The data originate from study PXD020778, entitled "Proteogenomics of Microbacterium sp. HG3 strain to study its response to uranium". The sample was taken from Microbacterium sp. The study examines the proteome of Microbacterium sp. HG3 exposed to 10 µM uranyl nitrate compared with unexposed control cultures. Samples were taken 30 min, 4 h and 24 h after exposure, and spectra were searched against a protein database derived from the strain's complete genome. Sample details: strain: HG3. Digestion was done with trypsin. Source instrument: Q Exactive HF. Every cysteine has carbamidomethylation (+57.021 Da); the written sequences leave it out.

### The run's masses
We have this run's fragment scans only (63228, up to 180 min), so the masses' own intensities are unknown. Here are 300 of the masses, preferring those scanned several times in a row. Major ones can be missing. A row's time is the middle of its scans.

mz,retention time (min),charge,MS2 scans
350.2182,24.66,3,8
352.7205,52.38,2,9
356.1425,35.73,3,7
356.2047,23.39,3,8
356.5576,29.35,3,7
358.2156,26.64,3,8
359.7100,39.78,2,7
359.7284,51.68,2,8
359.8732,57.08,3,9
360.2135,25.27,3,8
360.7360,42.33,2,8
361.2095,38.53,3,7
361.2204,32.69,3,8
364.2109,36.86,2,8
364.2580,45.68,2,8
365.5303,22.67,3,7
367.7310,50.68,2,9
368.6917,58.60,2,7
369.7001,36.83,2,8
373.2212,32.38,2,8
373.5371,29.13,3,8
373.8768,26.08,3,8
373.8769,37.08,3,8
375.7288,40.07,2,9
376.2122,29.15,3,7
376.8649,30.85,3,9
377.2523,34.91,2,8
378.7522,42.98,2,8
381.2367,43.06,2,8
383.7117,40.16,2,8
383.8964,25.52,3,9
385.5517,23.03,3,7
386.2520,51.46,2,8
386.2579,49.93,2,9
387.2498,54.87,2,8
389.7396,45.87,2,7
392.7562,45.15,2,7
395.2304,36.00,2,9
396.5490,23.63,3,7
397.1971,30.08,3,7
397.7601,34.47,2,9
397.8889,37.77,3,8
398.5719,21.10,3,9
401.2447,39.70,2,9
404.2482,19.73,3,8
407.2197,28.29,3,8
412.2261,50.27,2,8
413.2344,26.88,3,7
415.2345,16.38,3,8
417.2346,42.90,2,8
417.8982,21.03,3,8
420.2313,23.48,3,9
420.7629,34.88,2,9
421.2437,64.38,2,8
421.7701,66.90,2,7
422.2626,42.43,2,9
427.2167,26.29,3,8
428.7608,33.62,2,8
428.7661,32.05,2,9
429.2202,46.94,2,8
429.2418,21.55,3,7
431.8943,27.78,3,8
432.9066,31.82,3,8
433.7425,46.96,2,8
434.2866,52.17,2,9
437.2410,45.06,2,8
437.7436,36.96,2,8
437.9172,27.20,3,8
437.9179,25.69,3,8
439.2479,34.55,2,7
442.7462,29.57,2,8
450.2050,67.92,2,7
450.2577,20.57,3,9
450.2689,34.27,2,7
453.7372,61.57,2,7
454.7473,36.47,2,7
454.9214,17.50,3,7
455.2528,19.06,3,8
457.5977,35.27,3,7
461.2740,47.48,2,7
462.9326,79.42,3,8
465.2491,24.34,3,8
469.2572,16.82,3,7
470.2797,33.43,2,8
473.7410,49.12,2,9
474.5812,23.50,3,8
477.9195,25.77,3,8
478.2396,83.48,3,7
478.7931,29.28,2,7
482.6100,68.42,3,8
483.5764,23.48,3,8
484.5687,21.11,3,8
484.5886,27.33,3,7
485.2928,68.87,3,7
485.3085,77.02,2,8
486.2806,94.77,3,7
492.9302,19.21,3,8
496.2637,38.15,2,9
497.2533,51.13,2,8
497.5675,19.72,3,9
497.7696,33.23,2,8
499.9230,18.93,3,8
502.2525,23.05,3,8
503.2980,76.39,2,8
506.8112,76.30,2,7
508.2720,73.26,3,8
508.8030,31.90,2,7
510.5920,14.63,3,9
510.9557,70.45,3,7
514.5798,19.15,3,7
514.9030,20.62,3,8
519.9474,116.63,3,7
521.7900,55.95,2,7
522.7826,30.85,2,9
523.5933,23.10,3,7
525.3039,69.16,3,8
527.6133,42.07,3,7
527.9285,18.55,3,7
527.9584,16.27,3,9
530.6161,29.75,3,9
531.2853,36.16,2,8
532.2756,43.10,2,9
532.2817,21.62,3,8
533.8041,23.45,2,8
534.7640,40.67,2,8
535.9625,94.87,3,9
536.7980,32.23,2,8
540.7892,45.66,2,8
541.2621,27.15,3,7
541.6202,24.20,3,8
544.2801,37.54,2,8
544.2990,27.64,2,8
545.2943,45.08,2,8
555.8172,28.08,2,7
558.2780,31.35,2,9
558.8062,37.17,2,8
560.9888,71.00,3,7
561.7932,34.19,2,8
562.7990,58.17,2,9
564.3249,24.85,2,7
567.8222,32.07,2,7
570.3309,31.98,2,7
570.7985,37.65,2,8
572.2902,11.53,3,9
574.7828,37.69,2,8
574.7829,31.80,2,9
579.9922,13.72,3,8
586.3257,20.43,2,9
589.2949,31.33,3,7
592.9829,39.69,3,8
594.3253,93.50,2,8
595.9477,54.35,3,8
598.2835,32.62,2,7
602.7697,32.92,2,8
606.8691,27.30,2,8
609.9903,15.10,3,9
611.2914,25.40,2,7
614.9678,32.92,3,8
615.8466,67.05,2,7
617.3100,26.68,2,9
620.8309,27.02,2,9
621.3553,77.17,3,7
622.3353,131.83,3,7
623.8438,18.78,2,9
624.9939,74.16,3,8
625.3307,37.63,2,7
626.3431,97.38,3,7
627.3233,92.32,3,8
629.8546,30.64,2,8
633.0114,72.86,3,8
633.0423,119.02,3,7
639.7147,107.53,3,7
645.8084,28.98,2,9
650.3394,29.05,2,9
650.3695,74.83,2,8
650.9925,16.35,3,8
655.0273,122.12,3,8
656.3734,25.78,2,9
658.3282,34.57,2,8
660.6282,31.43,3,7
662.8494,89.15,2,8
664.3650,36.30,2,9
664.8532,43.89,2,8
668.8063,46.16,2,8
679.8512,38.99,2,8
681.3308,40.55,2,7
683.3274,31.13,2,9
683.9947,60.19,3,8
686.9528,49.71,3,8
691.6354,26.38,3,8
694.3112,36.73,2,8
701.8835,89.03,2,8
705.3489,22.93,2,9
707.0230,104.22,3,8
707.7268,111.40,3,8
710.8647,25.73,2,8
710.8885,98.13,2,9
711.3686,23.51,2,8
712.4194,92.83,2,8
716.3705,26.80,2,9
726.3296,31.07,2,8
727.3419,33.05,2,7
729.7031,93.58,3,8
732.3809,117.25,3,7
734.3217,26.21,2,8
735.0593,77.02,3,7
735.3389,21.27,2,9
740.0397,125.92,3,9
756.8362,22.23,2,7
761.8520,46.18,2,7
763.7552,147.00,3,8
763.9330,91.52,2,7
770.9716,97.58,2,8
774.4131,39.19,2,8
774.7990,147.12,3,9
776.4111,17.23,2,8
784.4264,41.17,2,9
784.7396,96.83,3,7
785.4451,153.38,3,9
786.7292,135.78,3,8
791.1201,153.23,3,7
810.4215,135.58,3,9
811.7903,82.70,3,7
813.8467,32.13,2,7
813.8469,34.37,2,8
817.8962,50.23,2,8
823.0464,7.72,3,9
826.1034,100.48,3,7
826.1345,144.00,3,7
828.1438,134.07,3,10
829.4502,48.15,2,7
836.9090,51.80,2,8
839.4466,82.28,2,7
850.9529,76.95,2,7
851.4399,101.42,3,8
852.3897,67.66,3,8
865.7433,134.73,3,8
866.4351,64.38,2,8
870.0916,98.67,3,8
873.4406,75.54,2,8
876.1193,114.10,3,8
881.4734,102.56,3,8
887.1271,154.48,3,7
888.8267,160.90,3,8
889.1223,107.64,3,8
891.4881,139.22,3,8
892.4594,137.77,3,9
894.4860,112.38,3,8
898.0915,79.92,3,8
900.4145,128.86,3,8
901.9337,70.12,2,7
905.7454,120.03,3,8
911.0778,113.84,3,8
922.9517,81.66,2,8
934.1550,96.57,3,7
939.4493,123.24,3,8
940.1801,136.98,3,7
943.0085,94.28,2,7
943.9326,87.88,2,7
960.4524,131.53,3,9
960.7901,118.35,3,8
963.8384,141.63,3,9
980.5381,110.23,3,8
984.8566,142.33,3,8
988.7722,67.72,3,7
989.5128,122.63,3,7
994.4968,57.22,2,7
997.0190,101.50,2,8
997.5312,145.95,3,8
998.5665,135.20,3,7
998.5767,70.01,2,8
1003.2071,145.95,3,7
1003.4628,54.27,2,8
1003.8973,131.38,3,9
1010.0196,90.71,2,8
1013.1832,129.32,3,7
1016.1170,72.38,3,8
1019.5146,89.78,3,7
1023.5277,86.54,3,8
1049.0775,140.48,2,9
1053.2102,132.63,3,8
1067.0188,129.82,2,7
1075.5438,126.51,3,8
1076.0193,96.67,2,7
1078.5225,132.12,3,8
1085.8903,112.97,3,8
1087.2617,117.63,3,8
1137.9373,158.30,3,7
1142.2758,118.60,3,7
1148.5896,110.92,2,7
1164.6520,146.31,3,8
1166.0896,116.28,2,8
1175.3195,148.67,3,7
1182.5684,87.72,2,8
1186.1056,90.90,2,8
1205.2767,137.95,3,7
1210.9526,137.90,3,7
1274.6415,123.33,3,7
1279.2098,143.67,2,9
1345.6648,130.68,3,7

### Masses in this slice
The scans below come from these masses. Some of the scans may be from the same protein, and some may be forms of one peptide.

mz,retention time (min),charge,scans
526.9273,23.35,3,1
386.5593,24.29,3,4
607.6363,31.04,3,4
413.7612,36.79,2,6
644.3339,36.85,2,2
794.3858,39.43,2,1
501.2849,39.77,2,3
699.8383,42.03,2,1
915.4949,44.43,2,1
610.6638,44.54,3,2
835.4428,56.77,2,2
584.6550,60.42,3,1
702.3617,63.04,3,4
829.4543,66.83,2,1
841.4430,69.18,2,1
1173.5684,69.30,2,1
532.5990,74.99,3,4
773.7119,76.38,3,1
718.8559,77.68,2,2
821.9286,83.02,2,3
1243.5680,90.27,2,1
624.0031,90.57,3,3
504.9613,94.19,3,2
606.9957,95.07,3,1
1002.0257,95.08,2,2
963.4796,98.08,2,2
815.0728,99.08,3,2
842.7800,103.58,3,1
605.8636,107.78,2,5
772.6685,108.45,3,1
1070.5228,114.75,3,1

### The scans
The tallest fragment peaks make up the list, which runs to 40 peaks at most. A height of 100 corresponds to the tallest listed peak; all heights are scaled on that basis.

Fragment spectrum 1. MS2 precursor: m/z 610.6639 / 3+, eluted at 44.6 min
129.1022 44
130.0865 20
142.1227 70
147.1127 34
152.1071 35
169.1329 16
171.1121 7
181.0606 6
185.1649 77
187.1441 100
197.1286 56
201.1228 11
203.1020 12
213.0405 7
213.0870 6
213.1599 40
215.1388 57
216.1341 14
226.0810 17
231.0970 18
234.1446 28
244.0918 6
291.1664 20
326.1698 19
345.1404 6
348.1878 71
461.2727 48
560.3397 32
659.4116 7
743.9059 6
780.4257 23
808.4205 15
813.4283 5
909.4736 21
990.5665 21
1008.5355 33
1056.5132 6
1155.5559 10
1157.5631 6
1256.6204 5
ID: LTENPERPYAVVLGGSK [high]
Protein: Phosphoglycerate kinase (pgk, A0AAD3X5J6, Microbacterium maritypicum)
Ions assigned: 129.1022: y1-H2O+; 130.0865: y1-NH3+; 147.1127: y1+; 171.1121: int. AV; 185.1649: int. VL-CO; 187.1441: a2+; 197.1286: b2-H2O+; 203.1020: int. TE-CO; 213.0870: int. TE-H2O; 213.1599: int. VL; 215.1388: b2+; 216.1341: y2-H2O+; 226.0810: int. EN-H2O; 231.0970: int. TE; 234.1446: y2+; 244.0918: int. EN; 291.1664: y3+; 326.1698: b3-H2O+; 345.1404: int. TEN; 348.1878: y4+; 461.2727: y5+; 560.3397: y6+; 659.4116: y7+; 743.9059: y14++; 808.4205: y15++; 990.5665: y10+

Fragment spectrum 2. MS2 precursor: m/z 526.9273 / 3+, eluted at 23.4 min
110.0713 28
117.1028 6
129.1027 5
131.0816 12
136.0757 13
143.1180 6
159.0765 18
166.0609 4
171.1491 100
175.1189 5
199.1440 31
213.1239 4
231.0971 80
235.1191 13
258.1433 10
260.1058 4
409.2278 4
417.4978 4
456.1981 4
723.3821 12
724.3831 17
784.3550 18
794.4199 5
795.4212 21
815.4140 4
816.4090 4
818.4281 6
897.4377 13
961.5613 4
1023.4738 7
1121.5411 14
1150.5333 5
ID: VVVCSHLGRPDGAPD [medium]
Protein: Phosphoglycerate kinase (pgk, A0AAD3X5J6, Microbacterium maritypicum), if the peptide is right
Ions assigned: 110.0713: imm H; 171.1491: a2+; 199.1440: b2+; 231.0971: y2+; 260.1058: int. VC; 723.3821: b14++; 784.3550: y8+; 795.4212: b7+; 897.4377: y9+; 1121.5411: y11+

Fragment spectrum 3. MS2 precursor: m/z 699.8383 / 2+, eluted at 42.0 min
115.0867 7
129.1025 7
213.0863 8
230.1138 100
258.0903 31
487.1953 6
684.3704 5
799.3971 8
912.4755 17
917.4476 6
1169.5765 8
ID: KAENGLADIPCPN [fairly high]
Protein: Glycine--tRNA ligase (NMQ05_16380, A0ACD4B4R8, Microbacterium maritypicum)
Ions assigned: 213.0863: y2-NH3+; 230.1138: y2+; 258.0903: int. PC; 487.1953: y4+; 684.3704: b7+; 799.3971: b8+; 912.4755: b9+; 1169.5765: b11+

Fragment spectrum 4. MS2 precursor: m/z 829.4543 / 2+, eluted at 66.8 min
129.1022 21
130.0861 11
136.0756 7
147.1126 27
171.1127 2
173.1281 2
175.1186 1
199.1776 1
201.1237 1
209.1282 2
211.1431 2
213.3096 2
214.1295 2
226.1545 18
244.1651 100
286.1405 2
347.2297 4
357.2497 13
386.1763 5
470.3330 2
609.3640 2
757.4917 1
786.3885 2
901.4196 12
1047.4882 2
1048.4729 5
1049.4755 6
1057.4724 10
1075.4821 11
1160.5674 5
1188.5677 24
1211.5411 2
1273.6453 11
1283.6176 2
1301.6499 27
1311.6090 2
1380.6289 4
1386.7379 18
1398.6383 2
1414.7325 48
ID: GRGDMVGLDSSIILPK [high]
Protein: Glycine--tRNA ligase (NMQ05_16380, A0ACD4B4R8, Microbacterium maritypicum)
Ions assigned: 129.1022: y1-H2O+; 130.0861: y1-NH3+; 147.1126: y1+; 171.1127: int. GL; 173.1281: int. SI-CO; 201.1237: int. SI; 211.1431: int. LP; 214.1295: b2+; 226.1545: y2-H2O+; 244.1651: y2+; 286.1405: int. GLD; 357.2497: y3+; 386.1763: b4+; 470.3330: y4+; 786.3885: b8+; 901.4196: b9+; 1047.4882: a11+; 1057.4724: b11-H2O+; 1075.4821: b11+; 1160.5674: a12+; 1188.5677: b12+; 1301.6499: b13+; 1386.7379: a14+; 1414.7325: b14+

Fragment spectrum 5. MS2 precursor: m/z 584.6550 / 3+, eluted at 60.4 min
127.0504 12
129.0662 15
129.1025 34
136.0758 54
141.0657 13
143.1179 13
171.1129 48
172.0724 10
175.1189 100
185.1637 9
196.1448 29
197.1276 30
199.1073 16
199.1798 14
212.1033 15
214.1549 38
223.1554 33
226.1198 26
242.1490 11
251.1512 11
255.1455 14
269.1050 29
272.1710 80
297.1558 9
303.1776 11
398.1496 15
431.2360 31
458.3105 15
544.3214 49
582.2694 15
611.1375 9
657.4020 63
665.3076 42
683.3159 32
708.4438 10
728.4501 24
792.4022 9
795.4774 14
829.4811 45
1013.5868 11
ID: QLGNTPQAFSHLALVR [fairly high]
Protein: Glycoside hydrolase family 15 protein (PWF71_00780, A0AAJ6ANQ1, Microbacterium maritypicum)
Ions assigned: 175.1189: y1+; 214.1549: a2+; 242.1490: b2+; 458.3105: y4+; 708.4438: y6+; 792.4022: b8-H2O+; 795.4774: y7+; 1013.5868: y9+

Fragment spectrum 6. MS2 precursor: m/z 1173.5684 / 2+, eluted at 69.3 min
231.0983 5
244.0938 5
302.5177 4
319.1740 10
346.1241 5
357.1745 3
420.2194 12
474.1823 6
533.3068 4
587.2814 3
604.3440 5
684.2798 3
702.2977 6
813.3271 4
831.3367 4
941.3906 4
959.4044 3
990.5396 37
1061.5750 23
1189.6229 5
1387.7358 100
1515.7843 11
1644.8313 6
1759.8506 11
ID: TEDQLDEQPTQAPAAFALTSGR [high]
Ions assigned: 231.0983: b2+; 244.0938: int. DQ; 319.1740: y3+; 346.1241: b3+; 357.1745: int. DQL; 420.2194: y4+; 474.1823: b4+; 533.3068: y5+; 604.3440: y6+; 684.2798: b6-H2O+; 702.2977: b6+; 813.3271: b7-H2O+; 831.3367: b7+; 941.3906: b8-H2O+; 959.4044: b8+; 990.5396: y10+; 1061.5750: y11+; 1189.6229: y12+; 1387.7358: y14+; 1515.7843: y15+; 1644.8313: y16+; 1759.8506: y17+

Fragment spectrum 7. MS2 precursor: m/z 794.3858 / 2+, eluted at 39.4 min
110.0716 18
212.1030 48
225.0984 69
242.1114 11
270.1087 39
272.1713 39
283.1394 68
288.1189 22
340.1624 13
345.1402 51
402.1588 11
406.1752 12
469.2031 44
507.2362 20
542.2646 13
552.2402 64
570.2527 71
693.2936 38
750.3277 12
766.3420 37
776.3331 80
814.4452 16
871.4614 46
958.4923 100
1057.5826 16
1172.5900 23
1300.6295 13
ID: (+42.01)-SSAGADVSGPTTGSVPR [high]
Ions assigned: 242.1114: int. SGP; 270.1087: b3-H2O+; 272.1713: y2+; 288.1189: b3+; 345.1402: b4+; 814.4452: y8+; 871.4614: y9+; 958.4923: y10+; 1172.5900: y12+

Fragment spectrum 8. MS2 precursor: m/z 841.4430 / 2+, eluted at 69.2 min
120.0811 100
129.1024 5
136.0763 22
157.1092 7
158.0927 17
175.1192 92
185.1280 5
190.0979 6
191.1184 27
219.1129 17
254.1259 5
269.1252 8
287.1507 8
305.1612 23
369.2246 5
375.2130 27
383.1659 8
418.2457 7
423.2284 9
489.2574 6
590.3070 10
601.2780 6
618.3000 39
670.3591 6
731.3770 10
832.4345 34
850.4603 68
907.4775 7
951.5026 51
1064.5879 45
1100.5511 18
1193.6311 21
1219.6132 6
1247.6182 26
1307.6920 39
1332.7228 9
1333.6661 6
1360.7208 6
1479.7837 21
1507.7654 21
ID: AFRNEITPGNFIFR [high]
Protein: Glycine--tRNA ligase (NMQ05_16380, A0ACD4B4R8, Microbacterium maritypicum)
Ions assigned: 120.0811: imm F; 157.1092: y1-H2O+; 158.0927: y1-NH3+; 175.1192: y1+; 191.1184: a2+; 219.1129: b2+; 269.1252: int. PGN; 305.1612: y2-NH3+; 375.2130: b3+; 418.2457: y3-NH3+; 489.2574: b4+; 590.3070: a5+; 601.2780: b5-NH3+; 618.3000: b5+; 731.3770: b6+; 832.4345: b7+; 850.4603: y7+; 951.5026: y8+; 1064.5879: y9+; 1100.5511: b10+; 1193.6311: y10+; 1247.6182: b11+; 1307.6920: y11+; 1360.7208: b12+; 1479.7837: a13+; 1507.7654: b13+

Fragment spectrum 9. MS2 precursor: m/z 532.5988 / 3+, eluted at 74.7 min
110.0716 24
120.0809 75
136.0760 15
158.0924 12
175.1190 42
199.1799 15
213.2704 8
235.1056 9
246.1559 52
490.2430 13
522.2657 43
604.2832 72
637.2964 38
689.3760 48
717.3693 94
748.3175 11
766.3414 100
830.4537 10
ID: FRADNLIEDFEAR [high]
Protein: Glycine--tRNA ligase (NMQ05_16380, A0ACD4B4R8, Microbacterium maritypicum)
Ions assigned: 120.0809: imm F; 158.0924: y1-NH3+; 175.1190: y1+; 246.1559: y2+; 490.2430: b4+; 522.2657: y4+; 604.2832: b5+; 637.2964: y5+; 689.3760: a6+; 717.3693: b6+; 748.3175: y6-H2O+; 766.3414: y6+; 830.4537: b7+

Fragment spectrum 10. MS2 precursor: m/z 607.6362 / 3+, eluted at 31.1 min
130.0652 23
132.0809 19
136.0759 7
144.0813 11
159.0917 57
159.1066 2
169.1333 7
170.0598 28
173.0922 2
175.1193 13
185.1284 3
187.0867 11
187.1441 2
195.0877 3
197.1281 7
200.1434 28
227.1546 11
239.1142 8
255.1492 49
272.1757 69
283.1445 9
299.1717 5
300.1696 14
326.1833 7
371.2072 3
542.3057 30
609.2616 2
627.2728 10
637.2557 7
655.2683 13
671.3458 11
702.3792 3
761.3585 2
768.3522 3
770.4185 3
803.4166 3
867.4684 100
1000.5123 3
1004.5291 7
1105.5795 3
ID: WLAESETHPVEPAAQR [high]
Ions assigned: 159.0917: imm W; 169.1333: int. PV-CO; 175.1193: y1+; 185.1284: int. LA; 197.1281: int. PV; 239.1142: int. TH; 272.1757: a2+; 300.1696: b2+; 371.2072: b3+; 542.3057: y5+; 671.3458: y6+; 761.3585: y14++; 770.4185: y7+; 867.4684: y8+; 1004.5291: y9+; 1105.5795: y10+

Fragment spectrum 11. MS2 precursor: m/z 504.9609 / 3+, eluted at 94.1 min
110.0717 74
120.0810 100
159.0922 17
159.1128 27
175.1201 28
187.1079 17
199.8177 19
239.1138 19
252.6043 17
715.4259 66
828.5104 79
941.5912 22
ID: VSFTHLIGWALIR [fairly high]
Ions assigned: 110.0717: imm H; 120.0810: imm F; 159.0922: imm W; 159.1128: a2+; 175.1201: y1+; 187.1079: b2+; 239.1138: int. TH; 715.4259: y6+; 828.5104: y7+; 941.5912: y8+

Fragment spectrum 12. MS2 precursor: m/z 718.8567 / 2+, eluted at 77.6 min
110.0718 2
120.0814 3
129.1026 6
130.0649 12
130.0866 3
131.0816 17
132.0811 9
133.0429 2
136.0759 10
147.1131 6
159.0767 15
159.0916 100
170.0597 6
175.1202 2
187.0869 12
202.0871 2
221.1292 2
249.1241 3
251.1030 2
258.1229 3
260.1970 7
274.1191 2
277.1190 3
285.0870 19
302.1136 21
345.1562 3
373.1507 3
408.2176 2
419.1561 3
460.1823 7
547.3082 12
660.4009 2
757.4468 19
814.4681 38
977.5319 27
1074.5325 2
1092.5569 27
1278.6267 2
ID: SAWDYGPLGTELK [high]
Protein: Glycine--tRNA ligase (NMQ05_16380, A0ACD4B4R8, Microbacterium maritypicum)
Ions assigned: 129.1026: y1-H2O+; 130.0866: y1-NH3+; 131.0816: a2+; 136.0759: imm Y; 147.1131: y1+; 159.0767: b2+; 159.0916: imm W; 258.1229: int. AW; 260.1970: y2+; 274.1191: int. WD-CO; 302.1136: int. WD; 345.1562: b3+; 373.1507: int. AWD; 460.1823: b4+; 547.3082: y5+; 757.4468: y7+; 814.4681: y8+; 977.5319: y9+; 1092.5569: y10+; 1278.6267: y11+

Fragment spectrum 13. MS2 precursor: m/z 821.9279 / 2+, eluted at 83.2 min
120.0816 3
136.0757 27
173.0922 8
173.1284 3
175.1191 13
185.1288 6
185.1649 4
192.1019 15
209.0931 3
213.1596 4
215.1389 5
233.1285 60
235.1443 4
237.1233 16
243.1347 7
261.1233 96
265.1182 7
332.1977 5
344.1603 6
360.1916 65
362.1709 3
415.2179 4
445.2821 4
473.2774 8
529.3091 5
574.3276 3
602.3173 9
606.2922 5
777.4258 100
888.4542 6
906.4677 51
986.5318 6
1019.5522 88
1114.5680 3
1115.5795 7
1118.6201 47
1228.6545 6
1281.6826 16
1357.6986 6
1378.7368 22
ID: YTPYVIEPSFGLTR [high]
Protein: Glycine--tRNA ligase (NMQ05_16380, A0ACD4B4R8, Microbacterium maritypicum)
Ions assigned: 120.0816: imm F; 136.0757: imm Y; 175.1191: y1+; 185.1649: int. VI-CO; 213.1596: int. VI; 215.1389: int. LT; 233.1285: int. PY-CO; 237.1233: a2+; 243.1347: int. IE; 261.1233: int. PY; 265.1182: b2+; 344.1603: b3-H2O+; 360.1916: int. PYV; 362.1709: b3+; 473.2774: int. PYVI; 602.3173: int. PYVIE; 606.2922: b5-H2O+; 777.4258: y7+; 888.4542: y8-H2O+; 906.4677: y8+; 1019.5522: y9+; 1118.6201: y10+; 1281.6826: y11+; 1378.7368: y12+

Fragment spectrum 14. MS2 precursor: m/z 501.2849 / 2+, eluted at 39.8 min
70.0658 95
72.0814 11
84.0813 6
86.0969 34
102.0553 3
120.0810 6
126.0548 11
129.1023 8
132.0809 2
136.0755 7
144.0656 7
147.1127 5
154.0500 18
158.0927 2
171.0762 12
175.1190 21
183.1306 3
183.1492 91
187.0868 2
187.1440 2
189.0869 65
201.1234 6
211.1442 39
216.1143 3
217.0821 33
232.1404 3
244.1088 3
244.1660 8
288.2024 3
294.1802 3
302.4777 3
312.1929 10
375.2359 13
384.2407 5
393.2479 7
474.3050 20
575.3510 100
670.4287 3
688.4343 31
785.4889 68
ID: SEPLTVSIR [high]
Protein: Antibiotic biosynthesis monooxygenase (PWF71_15130, A0AAJ6APW4, Microbacterium maritypicum)
Ions assigned: 70.0658: imm P; 72.0814: imm V; 86.0969: imm L/I; 102.0553: imm E; 158.0927: y1-NH3+; 175.1190: y1+; 183.1492: int. PL-CO; 189.0869: a2+; 201.1234: int. TV; 211.1442: int. PL; 217.0821: b2+; 288.2024: y2+; 294.1802: int. PLT-H2O; 312.1929: int. PLT; 375.2359: y3+; 384.2407: y7-H2O++; 393.2479: y7++; 474.3050: y4+; 575.3510: y5+; 670.4287: y6-H2O+; 688.4343: y6+; 785.4889: y7+

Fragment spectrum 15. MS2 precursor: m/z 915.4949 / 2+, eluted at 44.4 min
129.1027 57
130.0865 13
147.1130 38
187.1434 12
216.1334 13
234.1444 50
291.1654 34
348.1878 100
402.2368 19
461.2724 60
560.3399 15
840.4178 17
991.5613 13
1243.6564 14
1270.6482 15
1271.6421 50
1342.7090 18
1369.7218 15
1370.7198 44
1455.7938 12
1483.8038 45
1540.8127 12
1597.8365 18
The same neutral mass as scan 1, at another charge and at about the same time. Recurring here: scan 1's y1+, y2+, y3+, y4+, y5+ and y6+.
ID: LTENPERPYAVVLGGSK [fairly high]
Protein: Phosphoglycerate kinase (pgk, A0AAD3X5J6, Microbacterium maritypicum)
Ions assigned: 129.1027: y1-H2O+; 130.0865: y1-NH3+; 147.1130: y1+; 187.1434: a2+; 216.1334: y2-H2O+; 234.1444: y2+; 291.1654: y3+; 348.1878: y4+; 461.2724: y5+; 560.3399: y6+; 840.4178: b7+; 1270.6482: b11+; 1369.7218: b12+; 1597.8365: y15-H2O+

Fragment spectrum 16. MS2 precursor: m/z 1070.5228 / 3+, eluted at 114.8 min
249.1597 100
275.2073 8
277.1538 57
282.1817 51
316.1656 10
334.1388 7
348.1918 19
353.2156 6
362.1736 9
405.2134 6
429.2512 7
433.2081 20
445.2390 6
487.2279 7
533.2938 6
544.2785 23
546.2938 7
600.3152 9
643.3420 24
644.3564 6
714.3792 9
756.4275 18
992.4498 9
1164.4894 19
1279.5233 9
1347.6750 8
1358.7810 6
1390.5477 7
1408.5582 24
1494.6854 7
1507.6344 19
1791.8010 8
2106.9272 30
ID: YIAPIAFDVIPFAGNLVEDGDNETDEEKK [fairly high]
Ions assigned: 249.1597: a2+; 275.2073: y2+; 277.1538: b2+; 282.1817: int. IAP; 316.1656: int. PFA; 334.1388: int. AFD; 348.1918: b3+; 353.2156: int. APIA; 429.2512: int. PIAF; 433.2081: int. AFDV; 445.2390: b4+; 487.2279: int. PFAGN; 533.2938: y4+; 544.2785: int. PIAFD; 600.3152: int. PFAGNL; 643.3420: int. PIAFDV; 992.4498: y8+; 1164.4894: y10+; 1279.5233: y11+; 1390.5477: y12-H2O+; 1408.5582: y12+; 1507.6344: y13+; 1791.8010: y16+; 2106.9272: y19+

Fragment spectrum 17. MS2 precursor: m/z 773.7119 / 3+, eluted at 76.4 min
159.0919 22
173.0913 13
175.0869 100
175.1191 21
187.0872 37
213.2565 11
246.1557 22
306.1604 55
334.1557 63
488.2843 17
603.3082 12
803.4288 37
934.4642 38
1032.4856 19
ID: FWAEIDRNPGAQMTVDLEAR [fairly high]
Ions assigned: 159.0919: imm W; 175.1191: y1+; 246.1557: y2+; 306.1604: a2+; 334.1557: b2+; 488.2843: y4+; 603.3082: y5+; 803.4288: y7+; 934.4642: y8+; 1032.4856: b8+

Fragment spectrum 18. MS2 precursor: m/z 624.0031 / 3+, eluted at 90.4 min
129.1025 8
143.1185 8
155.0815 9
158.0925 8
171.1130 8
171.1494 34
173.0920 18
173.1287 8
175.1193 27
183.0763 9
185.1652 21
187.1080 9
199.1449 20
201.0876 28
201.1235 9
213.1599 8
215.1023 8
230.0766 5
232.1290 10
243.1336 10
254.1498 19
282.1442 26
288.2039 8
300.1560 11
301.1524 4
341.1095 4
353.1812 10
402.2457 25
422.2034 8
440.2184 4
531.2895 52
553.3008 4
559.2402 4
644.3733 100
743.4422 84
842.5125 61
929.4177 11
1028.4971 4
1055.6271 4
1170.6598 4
ID: EAVASLEDGGVVVIENLR [high]
Protein: Phosphoglycerate kinase (pgk, A0AAD3X5J6, Microbacterium maritypicum)
Ions assigned: 143.1185: int. AV-CO; 158.0925: y1-NH3+; 171.1130: int. AV; 171.1494: int. VV-CO; 173.0920: a2+; 173.1287: int. SL-CO; 175.1193: y1+; 183.0763: b2-H2O+; 185.1652: int. VI-CO; 199.1449: int. VV; 201.0876: b2+; 201.1235: int. SL; 213.1599: int. VI; 230.0766: int. DGG; 243.1336: int. LE; 282.1442: b3-H2O+; 288.2039: y2+; 300.1560: b3+; 353.1812: b4-H2O+; 402.2457: y3+; 440.2184: b5-H2O+; 531.2895: y4+; 553.3008: b6-H2O+; 644.3733: y5+; 743.4422: y6+; 842.5125: y7+; 929.4177: b10+; 1028.4971: b11+; 1055.6271: y10+; 1170.6598: y11+

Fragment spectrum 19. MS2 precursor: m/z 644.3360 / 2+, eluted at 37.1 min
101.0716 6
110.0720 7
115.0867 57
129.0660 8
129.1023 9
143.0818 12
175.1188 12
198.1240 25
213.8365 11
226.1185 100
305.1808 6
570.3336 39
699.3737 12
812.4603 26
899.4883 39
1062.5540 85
ID: PQYSLEPVAQR [high]
Protein: Phosphoglycerate kinase (pgk, A0AAD3X5J6, Microbacterium maritypicum)
Ions assigned: 101.0716: imm Q; 175.1188: y1+; 198.1240: a2+; 226.1185: b2+; 570.3336: y5+; 699.3737: y6+; 812.4603: y7+; 899.4883: y8+; 1062.5540: y9+

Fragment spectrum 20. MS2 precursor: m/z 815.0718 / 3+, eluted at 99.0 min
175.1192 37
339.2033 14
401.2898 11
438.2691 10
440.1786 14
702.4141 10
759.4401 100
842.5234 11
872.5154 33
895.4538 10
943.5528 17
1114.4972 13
ID: SPDSAPLQVMACENAIGATELLR [fairly high]
Ions assigned: 175.1192: y1+; 339.2033: int. PLQ; 401.2898: y3+; 438.2691: int. PLQV; 440.1786: b5-H2O+; 702.4141: y6+; 759.4401: y7+; 872.5154: y8+; 895.4538: b9+; 943.5528: y9+

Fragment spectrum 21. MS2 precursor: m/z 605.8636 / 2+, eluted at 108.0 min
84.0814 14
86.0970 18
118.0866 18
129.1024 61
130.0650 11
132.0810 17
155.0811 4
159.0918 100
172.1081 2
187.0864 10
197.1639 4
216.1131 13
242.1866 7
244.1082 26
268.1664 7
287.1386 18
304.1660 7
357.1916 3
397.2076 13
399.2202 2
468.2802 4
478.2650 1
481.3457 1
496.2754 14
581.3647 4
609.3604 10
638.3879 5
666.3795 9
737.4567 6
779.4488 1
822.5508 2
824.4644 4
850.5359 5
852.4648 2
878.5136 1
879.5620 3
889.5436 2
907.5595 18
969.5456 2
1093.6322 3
ID: KLPGLEVLGWV [high]
Protein: a variant or close relative of Phosphoglycerate kinase (pgk, A0AAD3X5J6, Microbacterium maritypicum)
Ions assigned: 84.0814: imm K-NH3; 86.0970: imm L/I; 118.0866: y1+; 155.0811: int. PG; 159.0918: imm W; 216.1131: int. GW-CO; 242.1866: b2+; 244.1082: int. GW; 268.1664: int. LPG; 304.1660: y2+; 357.1916: int. LGW; 397.2076: int. PGLE; 496.2754: int. PGLEV; 609.3604: int. PGLEVL; 638.3879: b6+; 737.4567: b7+; 822.5508: a8+; 850.5359: b8+; 879.5620: a9+; 889.5436: b9-H2O+; 907.5595: b9+; 969.5456: y9+; 1093.6322: b10+

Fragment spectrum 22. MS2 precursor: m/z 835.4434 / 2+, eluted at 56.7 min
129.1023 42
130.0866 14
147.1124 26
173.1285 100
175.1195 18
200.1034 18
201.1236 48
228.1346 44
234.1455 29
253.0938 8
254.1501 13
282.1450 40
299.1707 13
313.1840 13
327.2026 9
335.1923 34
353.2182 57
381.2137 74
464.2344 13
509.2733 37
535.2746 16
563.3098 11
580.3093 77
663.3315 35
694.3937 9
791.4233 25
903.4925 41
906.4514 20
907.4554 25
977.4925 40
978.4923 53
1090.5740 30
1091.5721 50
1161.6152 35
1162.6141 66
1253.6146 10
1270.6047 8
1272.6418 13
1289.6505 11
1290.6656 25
ID: (-17.03)-QAVVQALADKGAAETSK [high]
Ions assigned: 129.1023: y1-H2O+; 130.0866: y1-NH3+; 147.1124: y1+; 200.1034: int. QA; 228.1346: int. VQ; 234.1455: y2+; 254.1501: a3+; 282.1450: b3+; 299.1707: int. VQA; 327.2026: int. VVQ; 335.1923: y3+; 353.2182: a4+; 381.2137: b4+; 464.2344: y4+; 509.2733: b5+; 535.2746: y5+; 580.3093: b6+; 663.3315: y7+; 791.4233: y8+; 906.4514: y9+; 977.4925: y10+; 1090.5740: y11+; 1161.6152: y12+; 1272.6418: y13-NH3+

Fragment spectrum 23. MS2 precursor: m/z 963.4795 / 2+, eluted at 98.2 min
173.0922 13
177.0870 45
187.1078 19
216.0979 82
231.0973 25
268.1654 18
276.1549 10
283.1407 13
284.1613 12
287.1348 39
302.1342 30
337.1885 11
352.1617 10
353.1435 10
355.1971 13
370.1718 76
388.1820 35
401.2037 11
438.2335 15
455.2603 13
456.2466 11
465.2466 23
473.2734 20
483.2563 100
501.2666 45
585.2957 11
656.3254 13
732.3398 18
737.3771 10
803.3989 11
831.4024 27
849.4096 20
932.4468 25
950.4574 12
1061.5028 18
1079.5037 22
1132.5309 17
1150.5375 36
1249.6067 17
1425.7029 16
ID: SQATLPSYFGPTVTEAVSA [fairly high]
Ions assigned: 173.0922: int. AT; 177.0870: y2+; 187.1078: int. VS; 216.0979: b2+; 231.0973: int. TE; 276.1549: y3+; 287.1348: b3+; 302.1342: int. TEA; 355.1971: int. GPTV; 370.1718: b4-H2O+; 388.1820: b4+; 401.2037: int. VTEA; 473.2734: a5+; 483.2563: b5-H2O+; 501.2666: b5+; 1132.5309: b11-NH3+

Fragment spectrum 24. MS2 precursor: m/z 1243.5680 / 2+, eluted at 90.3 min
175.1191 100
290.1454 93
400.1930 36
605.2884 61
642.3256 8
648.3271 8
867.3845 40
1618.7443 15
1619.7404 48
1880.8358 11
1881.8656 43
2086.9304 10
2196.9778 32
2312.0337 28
ID: RQDEIGTPFCVTVDFDSLDDR picked at isotope +1 [medium] / RQ(+0.98)DEIGTPFCVTVDFDSLDDR [very low]
Protein: Glycine--tRNA ligase (NMQ05_16380, A0ACD4B4R8, Microbacterium maritypicum)
Ions assigned under the best match: 175.1191: y1+; 290.1454: y2+; 400.1930: b3+; 605.2884: y5+; 642.3256: b5+; 867.3845: y7+; 1618.7443: b14+; 1619.7404: b14+ isotope; 1880.8358: b16+

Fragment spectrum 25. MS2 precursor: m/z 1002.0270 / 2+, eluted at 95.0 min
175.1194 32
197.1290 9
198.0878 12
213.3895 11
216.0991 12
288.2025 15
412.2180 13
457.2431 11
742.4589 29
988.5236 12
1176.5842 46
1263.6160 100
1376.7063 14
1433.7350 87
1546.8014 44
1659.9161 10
ID: AGSQLLGLSGMMDGQVAVIR [high]
Protein: Delta-aminolevulinic acid dehydratase (hemB, A0AAJ6AP94, Microbacterium maritypicum)
Ions assigned: 175.1194: y1+; 198.0878: b3-H2O+; 216.0991: b3+; 288.2025: y2+; 457.2431: b5+; 742.4589: y7+; 988.5236: y9+; 1176.5842: y11+; 1263.6160: y12+; 1376.7063: y13+; 1433.7350: y14+; 1546.8014: y15+; 1659.9161: y16+

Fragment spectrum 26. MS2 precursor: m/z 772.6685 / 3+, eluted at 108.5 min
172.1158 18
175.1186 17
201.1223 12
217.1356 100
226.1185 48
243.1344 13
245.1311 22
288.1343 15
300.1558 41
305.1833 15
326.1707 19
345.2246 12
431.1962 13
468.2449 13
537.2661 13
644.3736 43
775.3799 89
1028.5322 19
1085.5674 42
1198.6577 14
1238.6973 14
ID: no peptide assigned

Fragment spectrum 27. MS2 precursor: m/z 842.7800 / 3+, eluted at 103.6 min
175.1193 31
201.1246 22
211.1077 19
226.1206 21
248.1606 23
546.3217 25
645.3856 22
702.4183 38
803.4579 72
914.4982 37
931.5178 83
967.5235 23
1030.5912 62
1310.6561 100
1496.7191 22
ID: EVDPERIVEATAWVQTGVNLATK [fairly high]
Protein: Antibiotic biosynthesis monooxygenase (PWF71_15130, A0AAJ6APW4, Microbacterium maritypicum)
Ions assigned: 201.1246: a2+; 211.1077: b2-H2O+; 248.1606: y2+; 546.3217: y5+; 645.3856: y6+; 702.4183: y7+; 803.4579: y8+; 914.4982: y9-NH3+; 931.5178: y9+; 1030.5912: y10+; 1310.6561: b12+; 1496.7191: b13+

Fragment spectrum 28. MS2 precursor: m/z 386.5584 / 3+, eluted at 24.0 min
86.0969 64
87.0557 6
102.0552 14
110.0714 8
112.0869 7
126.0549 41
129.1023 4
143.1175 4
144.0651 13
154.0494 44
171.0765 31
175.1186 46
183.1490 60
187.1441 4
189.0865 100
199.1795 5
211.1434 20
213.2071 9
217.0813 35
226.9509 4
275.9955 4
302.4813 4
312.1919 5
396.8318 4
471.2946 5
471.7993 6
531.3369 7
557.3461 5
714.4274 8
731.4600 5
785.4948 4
Against scan 14, the neutral mass is about 156.10 Da heavier. The peaks in common include that scan's b2+ and y1+. Moved by the same mass, divided by the ion's charge: that scan's y3+ to 531.3369 (y4+ here), y5+ to 731.4600 (y6+ here), y7++ to 471.2946 (y8++ here).
ID: SEPLTVSIRR [fairly high]
Protein: Antibiotic biosynthesis monooxygenase (PWF71_15130, A0AAJ6APW4, Microbacterium maritypicum)
Ions assigned: 86.0969: imm L/I; 102.0552: imm E; 112.0869: imm R-NH3; 175.1186: y1+; 183.1490: int. PL-CO; 189.0865: a2+; 211.1434: int. PL; 217.0813: b2+; 312.1919: int. PLT; 471.2946: y8++; 471.7993: y8++ isotope; 531.3369: y4+; 714.4274: y6-NH3+; 731.4600: y6+

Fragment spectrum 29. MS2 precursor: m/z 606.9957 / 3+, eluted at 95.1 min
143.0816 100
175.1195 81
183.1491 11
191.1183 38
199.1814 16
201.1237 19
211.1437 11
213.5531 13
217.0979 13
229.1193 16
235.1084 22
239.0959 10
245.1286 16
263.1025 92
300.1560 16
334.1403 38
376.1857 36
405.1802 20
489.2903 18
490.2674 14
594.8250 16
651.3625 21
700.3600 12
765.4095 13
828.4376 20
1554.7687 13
ID: AAFDLLTELGAVEASRR [fairly high]
Ions assigned: 143.0816: b2+; 175.1195: y1+; 201.1237: int. DL-CO; 229.1193: int. DL; 235.1084: int. FD-CO; 263.1025: int. FD; 300.1560: int. ELG; 334.1403: int. AFD; 376.1857: int. FDL; 405.1802: b4+; 489.2903: y4+; 594.8250: y11++; 651.3625: y12++; 765.4095: y14++; 828.4376: y8-NH3+

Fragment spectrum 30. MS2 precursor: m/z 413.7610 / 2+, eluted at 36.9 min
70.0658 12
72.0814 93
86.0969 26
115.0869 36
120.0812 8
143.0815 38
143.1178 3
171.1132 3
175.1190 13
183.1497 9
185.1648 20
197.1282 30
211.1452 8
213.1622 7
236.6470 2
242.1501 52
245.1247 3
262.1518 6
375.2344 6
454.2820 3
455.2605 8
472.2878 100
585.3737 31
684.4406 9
ID: AAVLPLSR [high]
Protein: Glycine--tRNA ligase (NMQ05_16380, A0ACD4B4R8, Microbacterium maritypicum)
Ions assigned: 70.0658: imm P; 72.0814: imm V; 86.0969: imm L/I; 115.0869: a2+; 143.0815: b2+; 143.1178: int. AV-CO; 171.1132: int. AV; 175.1190: y1+; 183.1497: int. LP-CO; 211.1452: int. LP; 236.6470: y4++; 242.1501: b3+; 245.1247: y2-NH3+; 262.1518: y2+; 375.2344: y3+; 454.2820: y4-H2O+; 455.2605: y4-NH3+; 472.2878: y4+; 585.3737: y5+; 684.4406: y6+

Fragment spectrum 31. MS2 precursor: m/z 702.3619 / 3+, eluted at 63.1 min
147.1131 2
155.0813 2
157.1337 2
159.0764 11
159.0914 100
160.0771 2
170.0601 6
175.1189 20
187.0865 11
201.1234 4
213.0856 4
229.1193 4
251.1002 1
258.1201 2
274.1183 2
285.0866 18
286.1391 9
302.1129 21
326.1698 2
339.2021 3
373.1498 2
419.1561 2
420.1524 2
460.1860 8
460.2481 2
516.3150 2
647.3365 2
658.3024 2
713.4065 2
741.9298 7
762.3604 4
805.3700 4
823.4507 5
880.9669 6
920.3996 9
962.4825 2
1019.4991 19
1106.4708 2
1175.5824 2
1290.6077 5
ID: SAWDYGPLGTELKENIRR [fairly high]
Protein: Glycine--tRNA ligase (NMQ05_16380, A0ACD4B4R8, Microbacterium maritypicum)
Ions assigned: 155.0813: int. GP; 159.0764: b2+; 159.0914: imm W; 175.1189: y1+; 274.1183: int. WD-CO; 302.1129: int. WD; 373.1498: int. AWD; 460.1860: b4+; 713.4065: y12++; 741.9298: y13++; 823.4507: y14++; 880.9669: y15++; 1290.6077: b12+

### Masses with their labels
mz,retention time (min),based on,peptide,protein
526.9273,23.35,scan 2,VVVCSHLGRPDGAPD (uncertain),"pgk, if the peptide is right"
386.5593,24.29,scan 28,SEPLTVSIRR,Antibiotic biosynthesis monooxygenase (A0AAJ6APW4)
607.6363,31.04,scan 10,WLAESETHPVEPAAQR,-
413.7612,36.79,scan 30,AAVLPLSR,Glycine--tRNA ligase (A0ACD4B4R8)
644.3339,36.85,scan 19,PQYSLEPVAQR,pgk
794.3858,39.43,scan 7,(+42.01)-SSAGADVSGPTTGSVPR,-
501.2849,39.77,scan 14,SEPLTVSIR,Antibiotic biosynthesis monooxygenase (A0AAJ6APW4)
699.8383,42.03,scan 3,KAENGLADIPCPN,Glycine--tRNA ligase (A0ACD4B4R8)
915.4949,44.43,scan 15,LTENPERPYAVVLGGSK,pgk
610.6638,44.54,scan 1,LTENPERPYAVVLGGSK,pgk
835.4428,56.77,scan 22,(-17.03)-QAVVQALADKGAAETSK,-
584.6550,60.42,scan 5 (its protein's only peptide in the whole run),QLGNTPQAFSHLALVR,Glycoside hydrolase family 15 protein (A0AAJ6ANQ1) (rests on one peptide)
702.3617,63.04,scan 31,SAWDYGPLGTELKENIRR,Glycine--tRNA ligase (A0ACD4B4R8)
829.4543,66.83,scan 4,GRGDMVGLDSSIILPK,Glycine--tRNA ligase (A0ACD4B4R8)
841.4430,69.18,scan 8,AFRNEITPGNFIFR,Glycine--tRNA ligase (A0ACD4B4R8)
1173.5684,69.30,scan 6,TEDQLDEQPTQAPAAFALTSGR,-
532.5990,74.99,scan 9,FRADNLIEDFEAR,Glycine--tRNA ligase (A0ACD4B4R8)
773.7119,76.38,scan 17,FWAEIDRNPGAQMTVDLEAR,-
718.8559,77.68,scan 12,SAWDYGPLGTELK,Glycine--tRNA ligase (A0ACD4B4R8)
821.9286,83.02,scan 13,YTPYVIEPSFGLTR,Glycine--tRNA ligase (A0ACD4B4R8)
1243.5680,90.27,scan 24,RQDEIGTPFCVTVDFDSLDDR picked at isotope +1 (uncertain),Glycine--tRNA ligase (A0ACD4B4R8)
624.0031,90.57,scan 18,EAVASLEDGGVVVIENLR,pgk
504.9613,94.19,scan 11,VSFTHLIGWALIR,-
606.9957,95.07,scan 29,AAFDLLTELGAVEASRR,-
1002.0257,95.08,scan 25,AGSQLLGLSGMMDGQVAVIR,hemB
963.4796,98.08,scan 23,SQATLPSYFGPTVTEAVSA,-
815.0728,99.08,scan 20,SPDSAPLQVMACENAIGATELLR,-
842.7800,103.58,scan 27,EVDPERIVEATAWVQTGVNLATK,Antibiotic biosynthesis monooxygenase (A0AAJ6APW4)
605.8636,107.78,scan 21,KLPGLEVLGWV,a variant or close relative of pgk
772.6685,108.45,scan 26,unlabelled,-
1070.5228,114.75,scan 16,YIAPIAFDVIPFAGNLVEDGDNETDEEKK,-

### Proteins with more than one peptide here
- Scans 1, 15, 18, 19 and 21: 4 peptides of Phosphoglycerate kinase (pgk, A0AAD3X5J6, Microbacterium maritypicum) or of its close relatives. Scan 2 may belong here too.
- Scans 3, 4, 8, 9, 12, 13, 24, 30 and 31: 9 peptides of Glycine--tRNA ligase (NMQ05_16380, A0ACD4B4R8, Microbacterium maritypicum). These scans cover residues 32-49, 58-73, 99-111, 115-127, 193-206, 316-329, 368-375 and 410-430 of its 461 residues.
- Scans 14, 27 and 28: 3 peptides of Antibiotic biosynthesis monooxygenase (PWF71_15130, A0AAJ6APW4, Microbacterium maritypicum). These scans cover residues 2-34 of its 194 residues.